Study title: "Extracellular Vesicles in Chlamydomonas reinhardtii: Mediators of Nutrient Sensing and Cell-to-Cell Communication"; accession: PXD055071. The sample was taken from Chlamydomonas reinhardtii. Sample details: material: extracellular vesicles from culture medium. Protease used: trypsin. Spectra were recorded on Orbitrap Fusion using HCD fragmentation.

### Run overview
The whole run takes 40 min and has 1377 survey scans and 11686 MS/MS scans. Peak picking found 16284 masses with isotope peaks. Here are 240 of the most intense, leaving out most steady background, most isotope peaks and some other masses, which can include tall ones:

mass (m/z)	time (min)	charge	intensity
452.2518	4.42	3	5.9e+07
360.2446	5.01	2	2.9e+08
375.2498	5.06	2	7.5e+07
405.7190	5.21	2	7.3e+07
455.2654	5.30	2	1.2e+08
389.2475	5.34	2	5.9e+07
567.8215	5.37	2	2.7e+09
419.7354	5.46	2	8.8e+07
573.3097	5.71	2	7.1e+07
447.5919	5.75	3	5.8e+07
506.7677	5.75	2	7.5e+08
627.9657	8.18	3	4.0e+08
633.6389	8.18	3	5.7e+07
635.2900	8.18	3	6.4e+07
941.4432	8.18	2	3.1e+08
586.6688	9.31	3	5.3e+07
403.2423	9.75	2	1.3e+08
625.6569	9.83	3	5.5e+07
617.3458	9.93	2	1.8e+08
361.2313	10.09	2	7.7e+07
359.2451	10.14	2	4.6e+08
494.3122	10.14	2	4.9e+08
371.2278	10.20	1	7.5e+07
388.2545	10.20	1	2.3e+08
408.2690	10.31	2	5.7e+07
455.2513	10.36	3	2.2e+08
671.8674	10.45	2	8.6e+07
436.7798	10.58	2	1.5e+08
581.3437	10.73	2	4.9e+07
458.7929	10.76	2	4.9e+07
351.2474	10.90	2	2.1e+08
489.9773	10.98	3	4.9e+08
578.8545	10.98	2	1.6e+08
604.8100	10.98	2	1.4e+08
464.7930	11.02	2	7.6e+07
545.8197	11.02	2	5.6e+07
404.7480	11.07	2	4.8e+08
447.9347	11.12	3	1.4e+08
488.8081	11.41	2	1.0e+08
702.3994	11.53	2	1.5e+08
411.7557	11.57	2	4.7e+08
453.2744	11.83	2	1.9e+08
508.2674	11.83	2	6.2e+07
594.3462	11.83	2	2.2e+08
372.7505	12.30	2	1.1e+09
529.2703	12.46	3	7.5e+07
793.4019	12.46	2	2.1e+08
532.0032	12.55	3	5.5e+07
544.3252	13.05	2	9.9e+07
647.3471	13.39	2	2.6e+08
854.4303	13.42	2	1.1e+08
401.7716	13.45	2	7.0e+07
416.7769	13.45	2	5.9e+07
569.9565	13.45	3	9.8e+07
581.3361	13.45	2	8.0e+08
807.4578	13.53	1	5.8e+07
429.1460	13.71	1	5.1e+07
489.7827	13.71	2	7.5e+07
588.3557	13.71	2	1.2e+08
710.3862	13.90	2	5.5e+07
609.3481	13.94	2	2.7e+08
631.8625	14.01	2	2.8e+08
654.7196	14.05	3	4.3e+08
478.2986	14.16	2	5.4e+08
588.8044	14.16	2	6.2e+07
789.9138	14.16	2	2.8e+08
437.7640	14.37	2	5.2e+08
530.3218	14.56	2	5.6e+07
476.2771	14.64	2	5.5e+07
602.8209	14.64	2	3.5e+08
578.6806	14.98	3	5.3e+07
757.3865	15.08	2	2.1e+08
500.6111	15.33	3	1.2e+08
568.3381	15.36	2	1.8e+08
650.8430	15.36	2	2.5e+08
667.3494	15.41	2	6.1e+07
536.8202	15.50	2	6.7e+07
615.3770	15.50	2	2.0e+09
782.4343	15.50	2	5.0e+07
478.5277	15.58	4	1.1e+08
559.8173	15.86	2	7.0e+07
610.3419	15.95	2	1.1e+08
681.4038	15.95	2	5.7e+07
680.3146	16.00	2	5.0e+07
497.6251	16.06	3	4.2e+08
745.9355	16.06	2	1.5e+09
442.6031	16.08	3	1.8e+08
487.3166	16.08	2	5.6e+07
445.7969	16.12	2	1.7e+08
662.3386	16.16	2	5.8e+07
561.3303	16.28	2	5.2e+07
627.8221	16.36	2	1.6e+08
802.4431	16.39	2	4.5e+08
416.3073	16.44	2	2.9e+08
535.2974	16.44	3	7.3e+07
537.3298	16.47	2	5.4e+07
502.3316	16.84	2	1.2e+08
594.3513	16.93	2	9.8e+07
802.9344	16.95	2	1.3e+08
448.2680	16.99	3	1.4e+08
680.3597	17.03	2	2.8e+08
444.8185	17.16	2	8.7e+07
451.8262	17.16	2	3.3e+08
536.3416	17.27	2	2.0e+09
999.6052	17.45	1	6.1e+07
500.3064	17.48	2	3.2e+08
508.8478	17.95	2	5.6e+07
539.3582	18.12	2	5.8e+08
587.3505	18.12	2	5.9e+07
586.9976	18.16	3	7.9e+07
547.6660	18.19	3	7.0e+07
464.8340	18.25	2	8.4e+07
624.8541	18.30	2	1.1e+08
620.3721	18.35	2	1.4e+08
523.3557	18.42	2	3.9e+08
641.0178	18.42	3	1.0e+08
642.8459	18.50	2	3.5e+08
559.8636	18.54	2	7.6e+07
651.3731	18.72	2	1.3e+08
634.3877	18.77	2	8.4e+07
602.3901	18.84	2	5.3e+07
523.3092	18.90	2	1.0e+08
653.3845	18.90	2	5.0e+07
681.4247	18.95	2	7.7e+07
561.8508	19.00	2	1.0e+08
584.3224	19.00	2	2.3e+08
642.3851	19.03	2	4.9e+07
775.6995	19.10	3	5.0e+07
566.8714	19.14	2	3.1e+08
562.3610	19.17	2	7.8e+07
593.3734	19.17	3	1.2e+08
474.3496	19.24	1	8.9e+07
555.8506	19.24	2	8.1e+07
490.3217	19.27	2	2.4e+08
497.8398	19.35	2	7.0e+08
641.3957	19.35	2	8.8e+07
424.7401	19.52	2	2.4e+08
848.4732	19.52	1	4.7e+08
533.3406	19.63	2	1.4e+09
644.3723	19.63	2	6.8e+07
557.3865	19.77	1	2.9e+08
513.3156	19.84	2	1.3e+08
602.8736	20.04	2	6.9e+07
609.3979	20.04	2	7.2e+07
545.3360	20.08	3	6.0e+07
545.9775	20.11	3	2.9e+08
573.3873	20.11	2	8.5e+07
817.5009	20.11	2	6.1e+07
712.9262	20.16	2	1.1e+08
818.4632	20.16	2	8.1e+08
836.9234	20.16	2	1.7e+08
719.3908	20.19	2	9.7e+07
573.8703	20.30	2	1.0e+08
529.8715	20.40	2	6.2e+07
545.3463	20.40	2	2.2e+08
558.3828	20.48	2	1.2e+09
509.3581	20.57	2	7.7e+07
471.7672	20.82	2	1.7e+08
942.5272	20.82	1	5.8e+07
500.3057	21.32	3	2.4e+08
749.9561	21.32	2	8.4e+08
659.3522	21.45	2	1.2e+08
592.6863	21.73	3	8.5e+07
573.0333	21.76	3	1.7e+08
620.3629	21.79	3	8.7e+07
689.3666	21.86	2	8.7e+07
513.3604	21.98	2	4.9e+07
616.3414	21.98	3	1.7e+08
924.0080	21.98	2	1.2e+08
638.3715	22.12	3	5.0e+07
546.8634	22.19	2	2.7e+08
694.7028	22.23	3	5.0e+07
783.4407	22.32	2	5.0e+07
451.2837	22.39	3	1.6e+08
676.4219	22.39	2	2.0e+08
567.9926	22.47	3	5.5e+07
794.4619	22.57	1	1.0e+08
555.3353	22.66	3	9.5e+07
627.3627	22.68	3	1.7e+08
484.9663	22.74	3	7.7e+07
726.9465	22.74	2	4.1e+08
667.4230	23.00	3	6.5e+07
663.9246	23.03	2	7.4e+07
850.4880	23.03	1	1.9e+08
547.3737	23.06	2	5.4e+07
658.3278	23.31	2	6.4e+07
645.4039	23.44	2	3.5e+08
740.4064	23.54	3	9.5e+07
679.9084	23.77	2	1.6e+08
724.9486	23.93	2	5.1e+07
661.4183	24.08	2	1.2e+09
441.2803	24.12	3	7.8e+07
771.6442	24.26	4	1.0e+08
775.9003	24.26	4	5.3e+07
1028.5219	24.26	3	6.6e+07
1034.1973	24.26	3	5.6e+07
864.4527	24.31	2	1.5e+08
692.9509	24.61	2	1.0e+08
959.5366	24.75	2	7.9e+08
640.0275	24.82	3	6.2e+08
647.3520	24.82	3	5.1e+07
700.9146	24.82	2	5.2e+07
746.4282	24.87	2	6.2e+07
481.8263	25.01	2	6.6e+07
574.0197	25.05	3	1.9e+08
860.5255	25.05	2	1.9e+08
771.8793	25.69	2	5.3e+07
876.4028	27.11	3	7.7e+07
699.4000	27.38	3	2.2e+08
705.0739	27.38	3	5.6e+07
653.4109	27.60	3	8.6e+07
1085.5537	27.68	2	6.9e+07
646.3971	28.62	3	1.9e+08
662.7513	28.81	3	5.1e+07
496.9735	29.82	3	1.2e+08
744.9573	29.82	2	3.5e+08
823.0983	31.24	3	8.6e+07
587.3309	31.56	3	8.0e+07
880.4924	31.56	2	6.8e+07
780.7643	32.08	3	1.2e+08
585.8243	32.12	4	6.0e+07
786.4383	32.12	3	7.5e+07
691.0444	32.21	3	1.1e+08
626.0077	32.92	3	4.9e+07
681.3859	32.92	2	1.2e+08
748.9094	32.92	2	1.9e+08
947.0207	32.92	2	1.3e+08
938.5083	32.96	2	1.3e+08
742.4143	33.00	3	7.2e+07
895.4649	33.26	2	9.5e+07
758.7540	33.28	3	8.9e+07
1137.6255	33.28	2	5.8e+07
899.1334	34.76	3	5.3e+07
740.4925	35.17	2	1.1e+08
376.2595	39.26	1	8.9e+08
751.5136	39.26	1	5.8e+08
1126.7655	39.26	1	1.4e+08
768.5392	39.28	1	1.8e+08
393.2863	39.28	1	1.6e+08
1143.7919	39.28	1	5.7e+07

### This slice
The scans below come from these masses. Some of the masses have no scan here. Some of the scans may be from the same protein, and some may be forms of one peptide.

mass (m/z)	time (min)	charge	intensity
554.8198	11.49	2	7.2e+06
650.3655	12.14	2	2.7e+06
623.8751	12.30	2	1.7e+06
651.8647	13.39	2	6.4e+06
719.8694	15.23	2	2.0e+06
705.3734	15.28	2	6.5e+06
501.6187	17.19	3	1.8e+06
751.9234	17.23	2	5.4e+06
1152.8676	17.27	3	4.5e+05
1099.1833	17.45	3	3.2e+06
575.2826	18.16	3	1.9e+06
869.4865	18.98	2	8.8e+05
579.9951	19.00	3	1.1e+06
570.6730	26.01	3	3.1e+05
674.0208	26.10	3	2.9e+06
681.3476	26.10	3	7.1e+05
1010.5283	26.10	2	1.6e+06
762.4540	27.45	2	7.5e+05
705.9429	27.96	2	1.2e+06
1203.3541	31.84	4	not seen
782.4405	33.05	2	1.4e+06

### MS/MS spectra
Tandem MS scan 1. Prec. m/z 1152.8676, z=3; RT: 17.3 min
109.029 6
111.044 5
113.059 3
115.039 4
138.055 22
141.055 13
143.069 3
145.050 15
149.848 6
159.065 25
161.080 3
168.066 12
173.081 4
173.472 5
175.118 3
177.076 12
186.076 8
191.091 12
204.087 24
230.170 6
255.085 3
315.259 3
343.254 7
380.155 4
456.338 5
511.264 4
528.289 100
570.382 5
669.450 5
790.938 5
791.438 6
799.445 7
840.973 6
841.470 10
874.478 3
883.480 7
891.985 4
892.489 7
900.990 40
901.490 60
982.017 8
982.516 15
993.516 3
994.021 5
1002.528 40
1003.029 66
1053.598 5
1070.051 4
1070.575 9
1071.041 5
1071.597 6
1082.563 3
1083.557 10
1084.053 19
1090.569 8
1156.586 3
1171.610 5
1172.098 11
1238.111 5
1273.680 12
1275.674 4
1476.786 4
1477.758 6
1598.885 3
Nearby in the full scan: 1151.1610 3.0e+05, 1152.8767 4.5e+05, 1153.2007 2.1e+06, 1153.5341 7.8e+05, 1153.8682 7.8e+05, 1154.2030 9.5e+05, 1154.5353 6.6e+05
Rank 1: [TMT6plex]-LLNVNATDPQQR plus an N-glycan near 1858 Da; its composition is open, taking the precursor as the M+1 isotope peak
Reliability: strong
Also possible: n/a
Fragment annotation: 175.118 = y1 | 528.289 = y4 | 343.254 = b1 | 456.338 = b2 | 570.382 = b3 | 669.450 = b4 | 511.264 = y4-NH3 | 315.259 = a1 | 138.055 = oxonium HexNAc fragment | 168.066 = oxonium HexNAc-2H2O | 186.076 = oxonium HexNAc-H2O | 204.087 = oxonium HexNAc | 799.445 = Y0 2+ | 900.990 = Y1 2+ | 1002.528 = Y2 2+ | 1083.557 = Y3 2+ | 230.170 = intact tag | 901.490 = Y1 2+ 13C | 1003.029 = Y2 2+ 13C | 1084.053 = Y3 2+ 13C

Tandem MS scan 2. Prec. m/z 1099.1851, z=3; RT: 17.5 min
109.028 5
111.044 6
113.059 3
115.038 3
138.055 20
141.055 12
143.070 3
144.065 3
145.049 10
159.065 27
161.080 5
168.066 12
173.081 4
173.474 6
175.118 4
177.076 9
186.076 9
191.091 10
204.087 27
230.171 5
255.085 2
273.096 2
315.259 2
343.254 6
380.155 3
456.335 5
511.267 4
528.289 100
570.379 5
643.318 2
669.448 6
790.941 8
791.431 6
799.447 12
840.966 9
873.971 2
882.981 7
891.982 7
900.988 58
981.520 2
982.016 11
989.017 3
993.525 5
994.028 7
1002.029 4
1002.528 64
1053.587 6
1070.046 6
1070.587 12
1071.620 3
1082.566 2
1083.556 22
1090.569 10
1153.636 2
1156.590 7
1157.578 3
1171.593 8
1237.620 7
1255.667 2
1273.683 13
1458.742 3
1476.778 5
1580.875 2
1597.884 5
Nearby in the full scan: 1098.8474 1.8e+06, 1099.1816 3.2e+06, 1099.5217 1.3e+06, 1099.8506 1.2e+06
Rank 1: [TMT6plex]-LLNVNATDPQQR with an N-glycan of about 1696 Da, composition not settled, taking the precursor as the M+2 isotope peak
Reliability: strong
Also possible: n/a
Fragment annotation: 175.118 = y1 | 528.289 = y4 | 643.318 = y5 | 343.254 = b1 | 456.335 = b2 | 570.379 = b3 | 669.448 = b4 | 1070.587 = b8 | 511.267 = y4-NH3 | 1237.620 = y11-H2O | 1053.587 = b8-NH3 | 315.259 = a1 | 138.055 = oxonium HexNAc fragment | 144.065 = oxonium HexNAc fragment | 168.066 = oxonium HexNAc-2H2O | 186.076 = oxonium HexNAc-H2O | 204.087 = oxonium HexNAc | 799.447 = Y0 2+ | 900.988 = Y1 2+ | 1002.528 = Y2 2+ | 1083.556 = Y3 2+ | 1597.884 = Y0 | 230.171 = intact tag

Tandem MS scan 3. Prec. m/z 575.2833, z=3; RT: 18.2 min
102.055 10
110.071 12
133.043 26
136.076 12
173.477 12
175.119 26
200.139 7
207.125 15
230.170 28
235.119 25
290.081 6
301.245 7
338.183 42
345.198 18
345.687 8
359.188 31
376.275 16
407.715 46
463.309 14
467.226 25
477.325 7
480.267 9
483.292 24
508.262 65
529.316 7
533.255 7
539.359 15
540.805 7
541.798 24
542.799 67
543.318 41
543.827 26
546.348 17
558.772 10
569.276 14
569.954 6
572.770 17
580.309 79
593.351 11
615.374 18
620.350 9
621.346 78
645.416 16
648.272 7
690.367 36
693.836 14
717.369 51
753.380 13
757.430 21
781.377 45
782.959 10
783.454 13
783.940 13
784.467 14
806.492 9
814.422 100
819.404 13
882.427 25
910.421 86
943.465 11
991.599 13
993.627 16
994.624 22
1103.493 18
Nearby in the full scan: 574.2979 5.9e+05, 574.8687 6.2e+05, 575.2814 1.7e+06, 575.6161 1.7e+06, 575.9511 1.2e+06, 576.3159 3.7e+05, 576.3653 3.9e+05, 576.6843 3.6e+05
Rank 1: [TMT6plex]-DYIC[Carbamidomethyl]EPHLEYR
Reliability: very strong
Also possible: n/a
Fragment annotation: 175.119 = y1 | 338.183 = y2 | 467.226 = y3 | 580.309 = y4 | 717.369 = y5 | 359.188 = y5 2+ | 814.422 = y6 | 407.715 = y6 2+ | 943.465 = y7 | 1103.493 = y8 | 345.198 = b1 | 508.262 = b2 | 621.346 = b3 | 781.377 = b4 | 910.421 = b5 | 572.770 = b7 2+ | 693.836 = b9 2+ | 480.267 = a2 | 593.351 = a3 | 753.380 = a4 | 882.427 = a5 | 569.276 = precursor-H2O 3+ | 207.125 = internal PH-CO | 235.119 = internal PH | 290.081 = internal C[Carbamidomethyl]E | 102.055 = Imm-E | 110.071 = Imm-H | 133.043 = Imm-C(cam) | 136.076 = Imm-Y | 230.170 = intact tag

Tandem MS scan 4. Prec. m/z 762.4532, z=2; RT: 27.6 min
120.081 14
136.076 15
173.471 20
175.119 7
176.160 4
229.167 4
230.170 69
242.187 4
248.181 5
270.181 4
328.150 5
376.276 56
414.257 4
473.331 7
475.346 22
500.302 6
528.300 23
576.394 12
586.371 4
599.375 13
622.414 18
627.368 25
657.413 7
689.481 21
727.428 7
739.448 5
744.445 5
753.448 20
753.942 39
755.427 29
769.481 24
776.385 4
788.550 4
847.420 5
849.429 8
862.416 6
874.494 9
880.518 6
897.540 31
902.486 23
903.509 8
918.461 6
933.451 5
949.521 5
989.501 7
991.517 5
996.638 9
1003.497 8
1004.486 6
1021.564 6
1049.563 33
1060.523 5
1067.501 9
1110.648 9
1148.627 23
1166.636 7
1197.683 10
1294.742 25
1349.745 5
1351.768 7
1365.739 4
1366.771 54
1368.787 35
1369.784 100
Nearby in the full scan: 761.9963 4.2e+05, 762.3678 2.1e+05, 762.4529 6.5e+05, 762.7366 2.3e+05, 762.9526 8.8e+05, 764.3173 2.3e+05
Rank 1: [TMT6plex]-PSNVQFFVK[TMT6plex]
Reliability: very strong
Also possible: n/a
Fragment annotation: 376.276 = y1 | 475.346 = y2 | 622.414 = y3 | 769.481 = y4 | 897.540 = y5 | 1110.648 = y7 | 1197.683 = y8 | 414.257 = b2 | 528.300 = b3 | 627.368 = b4 | 755.427 = b5 | 902.486 = b6 | 1049.563 = b7 | 1148.627 = b8 | 880.518 = y5-NH3 | 500.302 = a3 | 599.375 = a4 | 727.428 = a5 | 874.494 = a6 | 1021.564 = a7 | 753.448 = precursor-H2O 2+ | 753.942 = precursor-NH3 2+ | 120.081 = Imm-F | 230.170 = intact tag

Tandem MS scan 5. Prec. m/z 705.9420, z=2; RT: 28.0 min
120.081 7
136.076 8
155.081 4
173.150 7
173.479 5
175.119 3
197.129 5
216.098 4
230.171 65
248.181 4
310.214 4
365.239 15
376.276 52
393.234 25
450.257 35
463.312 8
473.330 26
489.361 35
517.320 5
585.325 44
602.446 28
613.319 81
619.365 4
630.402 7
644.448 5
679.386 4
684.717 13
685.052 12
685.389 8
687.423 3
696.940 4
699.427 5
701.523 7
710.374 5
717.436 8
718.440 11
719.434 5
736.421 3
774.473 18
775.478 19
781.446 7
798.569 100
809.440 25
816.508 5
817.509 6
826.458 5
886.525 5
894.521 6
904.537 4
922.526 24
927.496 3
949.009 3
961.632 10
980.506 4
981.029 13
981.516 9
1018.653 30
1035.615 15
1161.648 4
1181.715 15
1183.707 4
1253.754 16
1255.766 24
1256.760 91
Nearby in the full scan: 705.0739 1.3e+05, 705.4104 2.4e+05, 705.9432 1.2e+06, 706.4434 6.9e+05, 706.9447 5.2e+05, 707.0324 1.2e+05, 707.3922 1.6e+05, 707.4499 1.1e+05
Rank 1: [TMT6plex]-YGYPVILK[TMT6plex]
Reliability: very strong
Also possible: n/a
Fragment annotation: 376.276 = y1 | 489.361 = y2 | 602.446 = y3 | 798.569 = y5 | 961.632 = y6 | 1018.653 = y7 | 393.234 = b1 | 450.257 = b2 | 613.319 = b3 | 710.374 = b4 | 809.440 = b5 | 922.526 = b6 | 1035.615 = b7 | 365.239 = a1 | 585.325 = a3 | 781.446 = a5 | 696.940 = precursor-H2O 2+ | 197.129 = internal PV | 310.214 = internal PVI | 136.076 = Imm-Y | 230.171 = intact tag

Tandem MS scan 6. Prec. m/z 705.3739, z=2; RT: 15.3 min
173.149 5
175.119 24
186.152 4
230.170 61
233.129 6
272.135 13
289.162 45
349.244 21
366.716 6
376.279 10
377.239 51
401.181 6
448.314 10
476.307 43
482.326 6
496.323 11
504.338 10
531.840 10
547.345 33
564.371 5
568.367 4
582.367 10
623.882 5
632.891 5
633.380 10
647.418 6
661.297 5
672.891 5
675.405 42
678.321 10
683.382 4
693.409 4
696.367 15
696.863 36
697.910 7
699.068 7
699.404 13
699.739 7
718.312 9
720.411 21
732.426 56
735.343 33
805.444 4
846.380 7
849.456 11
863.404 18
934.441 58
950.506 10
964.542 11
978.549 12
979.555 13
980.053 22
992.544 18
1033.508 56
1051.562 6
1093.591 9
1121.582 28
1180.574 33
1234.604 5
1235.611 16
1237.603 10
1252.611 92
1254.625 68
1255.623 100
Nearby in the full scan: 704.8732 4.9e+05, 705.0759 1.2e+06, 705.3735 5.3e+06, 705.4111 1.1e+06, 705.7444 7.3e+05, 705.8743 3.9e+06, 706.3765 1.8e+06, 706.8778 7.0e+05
Rank 1: [TMT6plex]-FVAQGPYENR
Reliability: very strong
Also possible: n/a
Fragment annotation: 175.119 = y1 | 289.162 = y2 | 678.321 = y5 | 735.343 = y6 | 863.404 = y7 | 934.441 = y8 | 1033.508 = y9 | 377.239 = b1 | 476.307 = b2 | 547.345 = b3 | 675.405 = b4 | 732.426 = b5 | 992.544 = b7 | 1121.582 = b8 | 272.135 = y2-NH3 | 401.181 = y3-NH3 | 661.297 = y5-NH3 | 718.312 = y6-NH3 | 846.380 = y7-NH3 | 349.244 = a1 | 448.314 = a2 | 964.542 = a7 | 1093.591 = a8 | 696.367 = precursor-H2O 2+ | 696.863 = precursor-NH3 2+ | 230.170 = intact tag

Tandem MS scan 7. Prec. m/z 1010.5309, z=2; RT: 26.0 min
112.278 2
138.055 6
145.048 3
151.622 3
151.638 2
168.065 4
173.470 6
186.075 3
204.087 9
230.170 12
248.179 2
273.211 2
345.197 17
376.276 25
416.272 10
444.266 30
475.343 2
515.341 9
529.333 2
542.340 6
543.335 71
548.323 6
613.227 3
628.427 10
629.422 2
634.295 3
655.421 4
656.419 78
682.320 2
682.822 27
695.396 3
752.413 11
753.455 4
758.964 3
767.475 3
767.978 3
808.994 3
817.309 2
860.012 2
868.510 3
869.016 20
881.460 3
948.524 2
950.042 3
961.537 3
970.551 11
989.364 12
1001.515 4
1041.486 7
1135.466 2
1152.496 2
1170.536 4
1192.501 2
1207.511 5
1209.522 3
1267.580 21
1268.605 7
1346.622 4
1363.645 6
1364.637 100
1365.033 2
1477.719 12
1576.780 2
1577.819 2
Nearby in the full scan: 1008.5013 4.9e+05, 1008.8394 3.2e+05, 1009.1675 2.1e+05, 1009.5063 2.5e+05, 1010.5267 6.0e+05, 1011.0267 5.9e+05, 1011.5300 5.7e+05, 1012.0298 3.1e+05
Rank 1: [TMT6plex]-DVVLPPEC[Carbamidomethyl]EGFGDK[TMT6plex]
Reliability: very strong
Also possible: n/a
Fragment annotation: 376.276 = y1 | 548.323 = y3 | 695.396 = y4 | 752.413 = y5 | 881.460 = y6 | 1041.486 = y7 | 1170.536 = y8 | 1267.580 = y9 | 634.295 = y9 2+ | 1364.637 = y10 | 682.822 = y10 2+ | 1477.719 = y11 | 1576.780 = y12 | 345.197 = b1 | 444.266 = b2 | 543.335 = b3 | 656.419 = b4 | 1346.622 = y10-H2O | 416.272 = a2 | 515.341 = a3 | 628.427 = a4 | 1001.515 = precursor-H2O 2+ | 613.227 = internal PPEC[Carbamidomethyl]E | 230.170 = intact tag

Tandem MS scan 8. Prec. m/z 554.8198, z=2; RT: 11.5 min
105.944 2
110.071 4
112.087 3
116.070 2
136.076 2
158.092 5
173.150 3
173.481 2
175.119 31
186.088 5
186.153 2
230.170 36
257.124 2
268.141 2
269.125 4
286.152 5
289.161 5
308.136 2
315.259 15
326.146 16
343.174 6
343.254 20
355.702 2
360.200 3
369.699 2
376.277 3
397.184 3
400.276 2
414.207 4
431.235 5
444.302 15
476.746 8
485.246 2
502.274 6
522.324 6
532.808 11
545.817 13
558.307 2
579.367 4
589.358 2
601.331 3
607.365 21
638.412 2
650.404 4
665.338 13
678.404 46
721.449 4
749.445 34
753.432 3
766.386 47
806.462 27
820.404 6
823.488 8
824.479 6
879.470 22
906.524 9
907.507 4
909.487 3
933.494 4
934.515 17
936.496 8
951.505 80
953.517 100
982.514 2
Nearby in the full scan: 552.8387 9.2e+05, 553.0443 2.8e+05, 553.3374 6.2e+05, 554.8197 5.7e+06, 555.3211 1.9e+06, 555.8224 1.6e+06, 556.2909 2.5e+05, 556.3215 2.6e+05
Rank 1: [TMT6plex]-LTYAAGQR
Reliability: very strong
Also possible: n/a
Fragment annotation: 175.119 = y1 | 360.200 = y3 | 431.235 = y4 | 502.274 = y5 | 665.338 = y6 | 766.386 = y7 | 343.254 = b1 | 444.302 = b2 | 607.365 = b3 | 678.404 = b4 | 749.445 = b5 | 806.462 = b6 | 934.515 = b7 | 158.092 = y1-NH3 | 286.152 = y2-NH3 | 343.174 = y3-NH3 | 414.207 = y4-NH3 | 485.246 = y5-NH3 | 589.358 = b3-H2O | 315.259 = a1 | 579.367 = a3 | 650.404 = a4 | 721.449 = a5 | 906.524 = a7 | 545.817 = precursor-H2O 2+ | 186.088 = internal GQ | 257.124 = internal AGQ | 112.087 = Imm-R-NH3 | 136.076 = Imm-Y | 230.170 = intact tag

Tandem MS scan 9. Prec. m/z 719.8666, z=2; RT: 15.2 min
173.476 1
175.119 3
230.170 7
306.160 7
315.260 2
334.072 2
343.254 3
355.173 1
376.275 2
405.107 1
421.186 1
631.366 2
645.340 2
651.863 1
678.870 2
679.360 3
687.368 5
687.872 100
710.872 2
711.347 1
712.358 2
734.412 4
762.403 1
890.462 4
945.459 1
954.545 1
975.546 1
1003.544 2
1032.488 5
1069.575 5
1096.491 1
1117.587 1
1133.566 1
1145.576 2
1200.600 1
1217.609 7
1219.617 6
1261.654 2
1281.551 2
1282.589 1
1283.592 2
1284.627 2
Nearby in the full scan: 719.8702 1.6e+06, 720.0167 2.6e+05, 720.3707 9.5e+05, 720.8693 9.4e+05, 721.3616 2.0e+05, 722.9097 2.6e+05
Rank 1: [TMT6plex]-LSSNMQIGGM[Oxidation]R
Reliability: strong
Also possible: n/a
Fragment annotation: 175.119 = y1 | 1096.491 = y10 | 343.254 = b1 | 631.366 = b4 | 762.403 = b5 | 890.462 = b6 | 1003.544 = b7 | 1117.587 = b9 | 945.459 = y9-CH4SO | 1032.488 = y10-CH4SO | 315.260 = a1 | 734.412 = a5 | 975.546 = a7 | 687.872 = precursor-CH4SO 2+ | 710.872 = precursor-H2O 2+ | 230.170 = intact tag

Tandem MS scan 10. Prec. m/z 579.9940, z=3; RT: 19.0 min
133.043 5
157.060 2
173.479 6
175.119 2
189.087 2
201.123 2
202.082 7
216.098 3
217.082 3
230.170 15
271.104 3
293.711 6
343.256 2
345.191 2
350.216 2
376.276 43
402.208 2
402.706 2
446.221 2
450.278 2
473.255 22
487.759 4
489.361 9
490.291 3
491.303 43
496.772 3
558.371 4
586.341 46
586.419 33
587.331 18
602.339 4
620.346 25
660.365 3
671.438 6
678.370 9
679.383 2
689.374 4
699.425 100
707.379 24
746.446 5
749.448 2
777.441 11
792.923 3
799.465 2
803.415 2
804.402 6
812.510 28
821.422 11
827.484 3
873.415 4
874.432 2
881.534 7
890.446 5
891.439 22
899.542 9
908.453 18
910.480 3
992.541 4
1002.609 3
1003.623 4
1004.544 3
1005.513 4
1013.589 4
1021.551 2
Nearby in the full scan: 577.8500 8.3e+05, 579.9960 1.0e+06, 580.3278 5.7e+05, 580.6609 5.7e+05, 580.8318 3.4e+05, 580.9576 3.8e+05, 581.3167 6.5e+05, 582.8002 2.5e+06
Rank 1: [TMT6plex]-LM[Oxidation]STVNTC[Carbamidomethyl]PIK[TMT6plex]
Reliability: very strong
Also possible: n/a
Fragment annotation: 376.276 = y1 | 489.361 = y2 | 586.419 = y3 | 293.711 = y3 2+ | 746.446 = y4 | 343.256 = b1 | 490.291 = b2 | 678.370 = b4 | 777.441 = b5 | 992.541 = b7 | 660.365 = b4-H2O | 827.484 = b6-CH4SO | 749.448 = a5 | 133.043 = Imm-C(cam) | 230.170 = intact tag

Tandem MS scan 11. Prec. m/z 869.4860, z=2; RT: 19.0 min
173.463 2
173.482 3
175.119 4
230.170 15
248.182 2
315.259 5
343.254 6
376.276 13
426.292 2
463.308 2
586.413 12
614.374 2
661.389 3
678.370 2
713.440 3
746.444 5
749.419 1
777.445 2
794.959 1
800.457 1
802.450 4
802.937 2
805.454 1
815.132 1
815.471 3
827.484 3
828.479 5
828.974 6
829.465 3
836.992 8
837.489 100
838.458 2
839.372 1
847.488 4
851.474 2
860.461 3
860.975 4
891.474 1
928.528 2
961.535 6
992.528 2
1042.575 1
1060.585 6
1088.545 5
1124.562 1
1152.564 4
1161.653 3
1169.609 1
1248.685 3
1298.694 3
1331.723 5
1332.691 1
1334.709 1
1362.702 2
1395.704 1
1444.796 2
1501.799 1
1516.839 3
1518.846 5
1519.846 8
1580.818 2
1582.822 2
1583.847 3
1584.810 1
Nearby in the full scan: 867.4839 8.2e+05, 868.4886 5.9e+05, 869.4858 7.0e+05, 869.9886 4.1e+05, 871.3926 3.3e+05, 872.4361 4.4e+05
The same neutral mass as scan 10, at another charge and at about the same time. Shared peaks include scan 10's b1, b4, b5, b7, y1, y3 and y4.
Rank 1: [TMT6plex]-LM[Oxidation]STVNTC[Carbamidomethyl]PIK[TMT6plex]
Reliability: very strong
Also possible: n/a
Fragment annotation: 376.276 = y1 | 586.413 = y3 | 746.444 = y4 | 847.488 = y5 | 961.535 = y6 | 1161.653 = y8 | 1248.685 = y9 | 1395.704 = y10 | 343.254 = b1 | 678.370 = b4 | 777.445 = b5 | 891.474 = b6 | 992.528 = b7 | 1152.564 = b8 | 1362.702 = b10 | 1331.723 = y10-CH4SO | 426.292 = b2-CH4SO | 614.374 = b4-CH4SO | 713.440 = b5-CH4SO | 827.484 = b6-CH4SO | 928.528 = b7-CH4SO | 1298.694 = b10-CH4SO | 315.259 = a1 | 1124.562 = a8 | 1334.709 = a10 | 837.489 = precursor-CH4SO 2+ | 860.975 = precursor-NH3 2+ | 230.170 = intact tag

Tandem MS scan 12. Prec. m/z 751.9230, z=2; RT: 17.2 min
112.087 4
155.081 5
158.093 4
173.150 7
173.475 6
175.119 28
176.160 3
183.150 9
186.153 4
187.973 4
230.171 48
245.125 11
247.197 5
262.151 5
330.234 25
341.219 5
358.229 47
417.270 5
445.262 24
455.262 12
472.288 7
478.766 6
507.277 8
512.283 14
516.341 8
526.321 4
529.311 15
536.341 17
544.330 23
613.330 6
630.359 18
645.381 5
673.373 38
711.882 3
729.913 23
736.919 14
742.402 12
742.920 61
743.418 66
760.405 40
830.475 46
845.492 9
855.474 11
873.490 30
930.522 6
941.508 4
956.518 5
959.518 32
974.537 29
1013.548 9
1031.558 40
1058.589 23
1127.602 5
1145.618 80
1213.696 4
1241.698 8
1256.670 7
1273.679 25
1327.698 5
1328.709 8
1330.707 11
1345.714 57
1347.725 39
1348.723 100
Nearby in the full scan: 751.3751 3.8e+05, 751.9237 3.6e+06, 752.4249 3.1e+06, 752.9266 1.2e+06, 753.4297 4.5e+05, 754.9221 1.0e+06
Rank 1: [TMT6plex]-QSVESITGPISR
Reliability: very strong
Also possible: n/a
Fragment annotation: 175.119 = y1 | 262.151 = y2 | 472.288 = y4 | 529.311 = y5 | 630.359 = y6 | 830.475 = y8 | 959.518 = y9 | 1058.589 = y10 | 1145.618 = y11 | 358.229 = b1 | 445.262 = b2 | 544.330 = b3 | 673.373 = b4 | 760.405 = b5 | 873.490 = b6 | 974.537 = b7 | 1031.558 = b8 | 1241.698 = b10 | 158.093 = y1-NH3 | 245.125 = y2-NH3 | 455.262 = y4-NH3 | 512.283 = y5-NH3 | 613.330 = y6-NH3 | 941.508 = y9-H2O | 1127.602 = y11-H2O | 526.321 = b3-H2O | 742.402 = b5-H2O | 855.474 = b6-H2O | 956.518 = b7-H2O | 1013.548 = b8-H2O | 330.234 = a1 | 417.270 = a2 | 516.341 = a3 | 645.381 = a4 | 845.492 = a6 | 1213.696 = a10 | 742.920 = precursor-H2O 2+ | 743.418 = precursor-NH3 2+ | 155.081 = internal GP | 112.087 = Imm-R-NH3 | 230.171 = intact tag

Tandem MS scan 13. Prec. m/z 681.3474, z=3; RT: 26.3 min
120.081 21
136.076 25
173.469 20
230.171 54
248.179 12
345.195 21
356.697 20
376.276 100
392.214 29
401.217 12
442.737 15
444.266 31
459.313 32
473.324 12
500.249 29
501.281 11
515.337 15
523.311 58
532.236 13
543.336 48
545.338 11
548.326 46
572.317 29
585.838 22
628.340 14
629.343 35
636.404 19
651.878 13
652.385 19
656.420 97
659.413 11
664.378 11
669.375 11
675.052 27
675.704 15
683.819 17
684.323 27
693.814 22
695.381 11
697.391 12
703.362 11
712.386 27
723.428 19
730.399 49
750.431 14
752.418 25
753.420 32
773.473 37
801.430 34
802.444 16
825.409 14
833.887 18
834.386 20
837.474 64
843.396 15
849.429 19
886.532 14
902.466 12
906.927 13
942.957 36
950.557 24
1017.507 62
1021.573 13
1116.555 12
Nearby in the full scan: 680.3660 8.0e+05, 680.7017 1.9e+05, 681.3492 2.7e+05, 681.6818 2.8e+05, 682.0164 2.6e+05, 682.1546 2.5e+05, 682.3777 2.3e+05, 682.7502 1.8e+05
Against scan 7, the neutral mass is about 21.97 Da heavier. Recurring here: scan 7's b1, b2, b3, b4, y1, y3 and y5. Moved by the same mass, divided by the ion's charge: that scan's y10 2+ to 693.814.
Rank 1: [TMT6plex]-DVVLPPEC[Carbamidomethyl]EGFGDK[TMT6plex] + a sodium ion in place of a proton (+21.982 Da) (site open)
Reliability: strong
Also possible: n/a
Fragment annotation: 376.276 = y1 | 548.326 = y3 | 752.418 = y5 | 532.236 = y7 2+ | 693.814 = y10 2+ | 849.429 = y13 2+ | 345.195 = b1 | 444.266 = b2 | 543.336 = b3 | 656.420 = b4 | 515.337 = a3 | 120.081 = Imm-F | 230.171 = intact tag

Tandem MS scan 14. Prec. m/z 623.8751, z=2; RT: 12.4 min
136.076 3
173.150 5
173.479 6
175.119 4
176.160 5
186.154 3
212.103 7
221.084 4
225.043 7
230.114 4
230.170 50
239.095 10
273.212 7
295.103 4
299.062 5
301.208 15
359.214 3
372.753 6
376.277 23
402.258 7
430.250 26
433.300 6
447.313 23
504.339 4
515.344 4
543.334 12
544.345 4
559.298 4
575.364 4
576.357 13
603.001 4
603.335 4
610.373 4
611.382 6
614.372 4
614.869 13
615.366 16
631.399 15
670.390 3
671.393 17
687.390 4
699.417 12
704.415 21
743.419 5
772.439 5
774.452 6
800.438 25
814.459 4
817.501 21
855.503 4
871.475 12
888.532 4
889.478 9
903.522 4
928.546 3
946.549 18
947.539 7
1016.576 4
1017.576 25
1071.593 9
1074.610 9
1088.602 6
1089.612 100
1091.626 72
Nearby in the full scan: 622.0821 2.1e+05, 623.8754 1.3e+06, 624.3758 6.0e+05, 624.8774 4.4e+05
Rank 1: [TMT6plex]-AELQEAK[TMT6plex]
Reliability: very strong
Also possible: n/a
Fragment annotation: 376.277 = y1 | 447.313 = y2 | 576.357 = y3 | 704.415 = y4 | 817.501 = y5 | 946.549 = y6 | 301.208 = b1 | 430.250 = b2 | 543.334 = b3 | 671.393 = b4 | 800.438 = b5 | 871.475 = b6 | 687.390 = y4-NH3 | 273.212 = a1 | 402.258 = a2 | 515.344 = a3 | 772.439 = a5 | 614.869 = precursor-H2O 2+ | 615.366 = precursor-NH3 2+ | 230.170 = intact tag

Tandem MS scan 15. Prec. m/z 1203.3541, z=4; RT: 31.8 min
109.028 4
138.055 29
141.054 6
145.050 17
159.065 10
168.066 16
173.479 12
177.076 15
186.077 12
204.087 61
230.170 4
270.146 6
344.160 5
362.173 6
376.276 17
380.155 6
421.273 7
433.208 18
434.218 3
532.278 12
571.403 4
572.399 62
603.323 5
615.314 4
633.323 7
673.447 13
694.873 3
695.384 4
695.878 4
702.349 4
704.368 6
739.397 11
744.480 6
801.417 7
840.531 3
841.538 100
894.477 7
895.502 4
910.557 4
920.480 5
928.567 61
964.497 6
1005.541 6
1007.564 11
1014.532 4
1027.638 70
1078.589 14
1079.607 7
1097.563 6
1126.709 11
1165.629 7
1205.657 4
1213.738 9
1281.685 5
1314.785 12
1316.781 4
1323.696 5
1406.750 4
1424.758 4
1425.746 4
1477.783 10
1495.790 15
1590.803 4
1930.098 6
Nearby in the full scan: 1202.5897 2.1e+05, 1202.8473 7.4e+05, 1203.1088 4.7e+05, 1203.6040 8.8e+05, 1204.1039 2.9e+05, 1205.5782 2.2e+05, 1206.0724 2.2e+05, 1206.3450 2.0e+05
Rank 1: unassigned

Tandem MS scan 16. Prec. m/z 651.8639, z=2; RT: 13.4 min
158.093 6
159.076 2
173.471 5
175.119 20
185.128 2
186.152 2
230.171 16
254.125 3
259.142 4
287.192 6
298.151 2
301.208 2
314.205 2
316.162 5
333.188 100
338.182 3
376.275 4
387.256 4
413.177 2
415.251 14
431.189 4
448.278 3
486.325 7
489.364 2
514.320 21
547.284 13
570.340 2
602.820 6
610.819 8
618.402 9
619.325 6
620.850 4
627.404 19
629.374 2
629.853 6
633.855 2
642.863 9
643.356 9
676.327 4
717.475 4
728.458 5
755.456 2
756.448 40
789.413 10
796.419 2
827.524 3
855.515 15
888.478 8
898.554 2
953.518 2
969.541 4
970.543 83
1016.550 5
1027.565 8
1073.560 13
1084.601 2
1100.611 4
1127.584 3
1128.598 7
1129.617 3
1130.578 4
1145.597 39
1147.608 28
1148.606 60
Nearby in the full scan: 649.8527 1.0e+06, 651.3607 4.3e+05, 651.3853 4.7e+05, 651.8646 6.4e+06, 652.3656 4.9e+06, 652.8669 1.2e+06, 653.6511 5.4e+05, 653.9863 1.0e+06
Rank 1: [TMT6plex]-GQVLEVDGTR
Reliability: very strong
Also possible: n/a
Fragment annotation: 175.119 = y1 | 333.188 = y3 | 547.284 = y5 | 676.327 = y6 | 789.413 = y7 | 888.478 = y8 | 287.192 = b1 | 415.251 = b2 | 514.320 = b3 | 627.404 = b4 | 756.448 = b5 | 855.515 = b6 | 970.543 = b7 | 1027.565 = b8 | 158.093 = y1-NH3 | 259.142 = y2-NH3 | 316.162 = y3-NH3 | 431.189 = y4-NH3 | 953.518 = b7-NH3 | 387.256 = a2 | 486.325 = a3 | 827.524 = a6 | 642.863 = precursor-H2O 2+ | 643.356 = precursor-NH3 2+ | 159.076 = internal GT | 230.171 = intact tag

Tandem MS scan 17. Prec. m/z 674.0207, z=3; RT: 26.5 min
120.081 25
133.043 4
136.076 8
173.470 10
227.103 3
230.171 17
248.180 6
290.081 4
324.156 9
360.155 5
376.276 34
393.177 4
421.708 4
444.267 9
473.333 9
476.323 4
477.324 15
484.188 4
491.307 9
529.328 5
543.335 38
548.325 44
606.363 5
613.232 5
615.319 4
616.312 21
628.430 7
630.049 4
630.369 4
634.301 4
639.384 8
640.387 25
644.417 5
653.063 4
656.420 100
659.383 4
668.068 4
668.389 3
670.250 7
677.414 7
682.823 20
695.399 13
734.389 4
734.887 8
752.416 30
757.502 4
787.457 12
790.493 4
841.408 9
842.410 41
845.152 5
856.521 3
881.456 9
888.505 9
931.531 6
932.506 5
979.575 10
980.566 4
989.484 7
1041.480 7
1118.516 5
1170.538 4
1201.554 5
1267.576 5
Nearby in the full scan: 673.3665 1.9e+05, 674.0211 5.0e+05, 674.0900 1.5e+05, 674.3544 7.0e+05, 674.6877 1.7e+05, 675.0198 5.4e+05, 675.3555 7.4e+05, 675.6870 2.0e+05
The same neutral mass as scan 7, in a different charge state. Shared peaks include that scan's y4, y5, y6, y7, y8, y9, y9 2+ and y10 2+.
Rank 1: [TMT6plex]-DVVLPPEC[Carbamidomethyl]EGFGDK[TMT6plex]
Reliability: very strong
Also possible: n/a
Fragment annotation: 376.276 = y1 | 491.307 = y2 | 548.325 = y3 | 695.399 = y4 | 752.416 = y5 | 881.456 = y6 | 1041.480 = y7 | 1170.538 = y8 | 1267.576 = y9 | 634.301 = y9 2+ | 682.823 = y10 2+ | 444.267 = b2 | 543.335 = b3 | 656.420 = b4 | 979.575 = b7 | 227.103 = internal PE | 290.081 = internal EC[Carbamidomethyl] | 324.156 = internal PPE | 484.188 = internal PPEC[Carbamidomethyl] | 613.232 = internal PPEC[Carbamidomethyl]E | 670.250 = internal PPEC[Carbamidomethyl]EG | 120.081 = Imm-F | 133.043 = Imm-C(cam) | 230.171 = intact tag

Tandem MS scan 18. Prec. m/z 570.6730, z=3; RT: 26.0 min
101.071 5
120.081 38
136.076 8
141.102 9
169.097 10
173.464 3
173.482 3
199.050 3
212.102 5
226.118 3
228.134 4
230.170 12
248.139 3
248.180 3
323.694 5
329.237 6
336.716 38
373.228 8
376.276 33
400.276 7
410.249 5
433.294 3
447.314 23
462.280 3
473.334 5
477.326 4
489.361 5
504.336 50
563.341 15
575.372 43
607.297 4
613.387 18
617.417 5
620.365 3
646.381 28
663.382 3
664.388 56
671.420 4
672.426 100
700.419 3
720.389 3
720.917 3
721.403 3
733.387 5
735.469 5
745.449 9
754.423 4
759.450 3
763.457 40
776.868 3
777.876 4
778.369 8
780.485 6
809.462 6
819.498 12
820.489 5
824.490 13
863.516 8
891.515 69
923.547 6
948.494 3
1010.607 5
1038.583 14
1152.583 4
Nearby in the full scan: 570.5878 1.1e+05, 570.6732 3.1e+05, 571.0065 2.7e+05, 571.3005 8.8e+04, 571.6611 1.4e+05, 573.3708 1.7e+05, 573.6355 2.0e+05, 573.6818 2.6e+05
Rank 1: [TMT6plex]-VAYTVQFPAGAK[TMT6plex]
Reliability: very strong
Also possible: n/a
Fragment annotation: 376.276 = y1 | 447.314 = y2 | 504.336 = y3 | 575.372 = y4 | 672.426 = y5 | 336.716 = y5 2+ | 819.498 = y6 | 410.249 = y6 2+ | 329.237 = b1 | 400.276 = b2 | 563.341 = b3 | 664.388 = b4 | 763.457 = b5 | 891.515 = b6 | 1038.583 = b7 | 646.381 = b4-H2O | 745.449 = b5-H2O | 863.516 = a6 | 141.102 = internal PA-CO | 169.097 = internal PA | 226.118 = internal PAG | 228.134 = internal VQ | 101.071 = Imm-Q | 120.081 = Imm-F | 136.076 = Imm-Y | 230.170 = intact tag

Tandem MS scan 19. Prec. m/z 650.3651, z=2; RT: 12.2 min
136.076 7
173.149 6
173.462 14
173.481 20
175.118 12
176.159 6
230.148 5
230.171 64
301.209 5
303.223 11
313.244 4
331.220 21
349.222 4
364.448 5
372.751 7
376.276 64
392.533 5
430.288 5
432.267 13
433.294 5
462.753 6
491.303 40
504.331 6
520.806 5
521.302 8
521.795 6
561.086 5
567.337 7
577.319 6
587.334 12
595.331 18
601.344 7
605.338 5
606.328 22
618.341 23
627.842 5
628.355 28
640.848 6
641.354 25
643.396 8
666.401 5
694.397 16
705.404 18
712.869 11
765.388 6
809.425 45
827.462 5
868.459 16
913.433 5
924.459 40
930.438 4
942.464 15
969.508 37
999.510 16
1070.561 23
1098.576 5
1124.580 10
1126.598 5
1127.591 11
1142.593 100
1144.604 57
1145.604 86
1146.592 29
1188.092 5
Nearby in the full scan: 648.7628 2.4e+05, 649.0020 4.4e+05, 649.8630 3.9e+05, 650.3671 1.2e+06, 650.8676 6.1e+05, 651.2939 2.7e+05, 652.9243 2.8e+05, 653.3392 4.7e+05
Rank 1: [TMT6plex]-TTYVDDK[TMT6plex]
Reliability: very strong
Also possible: n/a
Fragment annotation: 376.276 = y1 | 491.303 = y2 | 606.328 = y3 | 705.404 = y4 | 868.459 = y5 | 969.508 = y6 | 331.220 = b1 | 432.267 = b2 | 595.331 = b3 | 694.397 = b4 | 809.425 = b5 | 924.459 = b6 | 577.319 = b3-H2O | 303.223 = a1 | 567.337 = a3 | 666.401 = a4 | 641.354 = precursor-H2O 2+ | 136.076 = Imm-Y | 230.171 = intact tag

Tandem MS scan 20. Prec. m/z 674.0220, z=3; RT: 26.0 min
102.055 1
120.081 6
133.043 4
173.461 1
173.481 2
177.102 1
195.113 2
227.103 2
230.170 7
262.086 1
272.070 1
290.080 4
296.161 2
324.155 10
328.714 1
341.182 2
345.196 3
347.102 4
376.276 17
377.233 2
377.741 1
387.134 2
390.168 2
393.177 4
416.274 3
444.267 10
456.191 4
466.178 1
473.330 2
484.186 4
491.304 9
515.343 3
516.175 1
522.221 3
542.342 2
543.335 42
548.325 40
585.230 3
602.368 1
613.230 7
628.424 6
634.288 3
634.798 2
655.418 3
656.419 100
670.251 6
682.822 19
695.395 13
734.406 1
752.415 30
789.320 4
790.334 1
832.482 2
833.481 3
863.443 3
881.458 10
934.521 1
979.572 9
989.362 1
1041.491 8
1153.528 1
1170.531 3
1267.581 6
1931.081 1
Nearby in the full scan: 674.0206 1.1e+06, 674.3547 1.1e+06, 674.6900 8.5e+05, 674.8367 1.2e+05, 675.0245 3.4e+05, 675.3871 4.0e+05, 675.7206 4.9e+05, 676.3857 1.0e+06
The same neutral mass as scan 7, in a different charge state and at about the same time. Shared peaks include scan 7's y3, y4, y5, y6, y7, y8, y9 and y10 2+.
Rank 1: [TMT6plex]-DVVLPPEC[Carbamidomethyl]EGFGDK[TMT6plex]
Reliability: very strong
Also possible: n/a
Fragment annotation: 376.276 = y1 | 491.304 = y2 | 548.325 = y3 | 695.395 = y4 | 752.415 = y5 | 881.458 = y6 | 1041.491 = y7 | 1170.531 = y8 | 1267.581 = y9 | 682.822 = y10 2+ | 345.196 = b1 | 444.267 = b2 | 543.335 = b3 | 656.419 = b4 | 979.572 = b7 | 734.406 = y5-H2O | 863.443 = y6-H2O | 416.274 = a2 | 515.343 = a3 | 628.424 = a4 | 195.113 = internal PP | 227.103 = internal PE | 262.086 = internal EC[Carbamidomethyl]-CO | 272.070 = internal EC[Carbamidomethyl]-H2O | 290.080 = internal EC[Carbamidomethyl] | 324.155 = internal PPE | 347.102 = internal C[Carbamidomethyl]EG | 387.134 = internal PEC[Carbamidomethyl] | 484.186 = internal PPEC[Carbamidomethyl] | 516.175 = internal PEC[Carbamidomethyl]E | 613.230 = internal PPEC[Carbamidomethyl]E | 670.251 = internal PPEC[Carbamidomethyl]EG | 102.055 = Imm-E | 120.081 = Imm-F | 133.043 = Imm-C(cam) | 230.170 = intact tag

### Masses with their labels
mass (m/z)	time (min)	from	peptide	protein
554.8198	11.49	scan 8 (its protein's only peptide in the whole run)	[TMT6plex]-LTYAAGQR	ABC transporter domain-containing protein (A0A2K3CXF5) (rests on one peptide)
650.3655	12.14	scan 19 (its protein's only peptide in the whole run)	[TMT6plex]-TTYVDDK[TMT6plex]	Uncharacterized protein (A0A2K3CTA4) (rests on one peptide)
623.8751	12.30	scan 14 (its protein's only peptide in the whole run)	[TMT6plex]-AELQEAK[TMT6plex]	Leucine zipper transcription factor-like protein 1 (D5LAZ0) (rests on one peptide)
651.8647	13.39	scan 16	[TMT6plex]-GQVLEVDGTR	Vacuolar proton pump subunit B (A8IA45)
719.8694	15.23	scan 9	[TMT6plex]-LSSNMQIGGM[Oxidation]R	VLE
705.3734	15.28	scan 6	[TMT6plex]-FVAQGPYENR	Vacuolar proton pump subunit B (A8IA45)
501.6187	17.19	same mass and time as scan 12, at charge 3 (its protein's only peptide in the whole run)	[TMT6plex]-QSVESITGPISR	Acetohydroxy-acid reductoisomerase (A8IAT4) (rests on one peptide)
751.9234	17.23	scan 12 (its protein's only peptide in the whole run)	[TMT6plex]-QSVESITGPISR	Acetohydroxy-acid reductoisomerase (A8IAT4) (rests on one peptide)
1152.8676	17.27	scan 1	[TMT6plex]-LLNVNATDPQQR, glycosylated (about 1858 Da of glycan, composition uncertain), taking the precursor as the M+1 isotope peak	VLE
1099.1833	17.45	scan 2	[TMT6plex]-LLNVNATDPQQR, glycosylated (about 1696 Da of glycan, composition uncertain), taking the precursor as the M+2 isotope peak	VLE
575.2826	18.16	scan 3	[TMT6plex]-DYIC[Carbamidomethyl]EPHLEYR	Vacuolar proton pump subunit B (A8IA45)
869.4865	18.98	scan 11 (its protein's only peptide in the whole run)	[TMT6plex]-LM[Oxidation]STVNTC[Carbamidomethyl]PIK[TMT6plex]	Uncharacterized protein (A8JEF5) (rests on one peptide)
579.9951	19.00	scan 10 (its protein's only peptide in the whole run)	[TMT6plex]-LM[Oxidation]STVNTC[Carbamidomethyl]PIK[TMT6plex]	Uncharacterized protein (A8JEF5) (rests on one peptide)
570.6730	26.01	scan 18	[TMT6plex]-VAYTVQFPAGAK[TMT6plex]	SRCR domain-containing protein (A0A2K3DT68)
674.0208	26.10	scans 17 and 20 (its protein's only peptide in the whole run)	[TMT6plex]-DVVLPPEC[Carbamidomethyl]EGFGDK[TMT6plex]	SRCR domain-containing protein (A0A2K3E279) (rests on one peptide)
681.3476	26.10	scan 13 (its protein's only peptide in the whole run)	[TMT6plex]-DVVLPPEC[Carbamidomethyl]EGFGDK[TMT6plex] plus a sodium ion in place of a proton (+21.982 Da), site not determined	SRCR domain-containing protein (A0A2K3E279) (rests on one peptide)
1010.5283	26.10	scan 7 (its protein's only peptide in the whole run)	[TMT6plex]-DVVLPPEC[Carbamidomethyl]EGFGDK[TMT6plex]	SRCR domain-containing protein (A0A2K3E279) (rests on one peptide)
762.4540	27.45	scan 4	[TMT6plex]-PSNVQFFVK[TMT6plex]	SRCR domain-containing protein (A0A2K3DT68)
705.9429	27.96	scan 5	[TMT6plex]-YGYPVILK[TMT6plex]	Uncharacterized protein (A0A2K3DMK8)
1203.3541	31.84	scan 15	unknown	-
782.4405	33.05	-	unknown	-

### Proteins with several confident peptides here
- Scans 1, 2 and 9: 2 peptides of Subtilase-like serine protease (VLE, A9ZNH0). These scans cover residues 198-209 and 610-620 of its 1117 residues.
- Scans 3, 6 and 16: 3 peptides of Vacuolar proton pump subunit B (CHLRE_02g076350v5, A8IA45). These scans cover residues 22-32, 68-77 and 456-465 of its 504 residues.
- Scans 4 and 18: 2 peptides of SRCR domain-containing protein (CHLRE_05g240700v5, A0A2K3DT68). These scans cover residues 567-575 and 1370-1381 of its 1803 residues.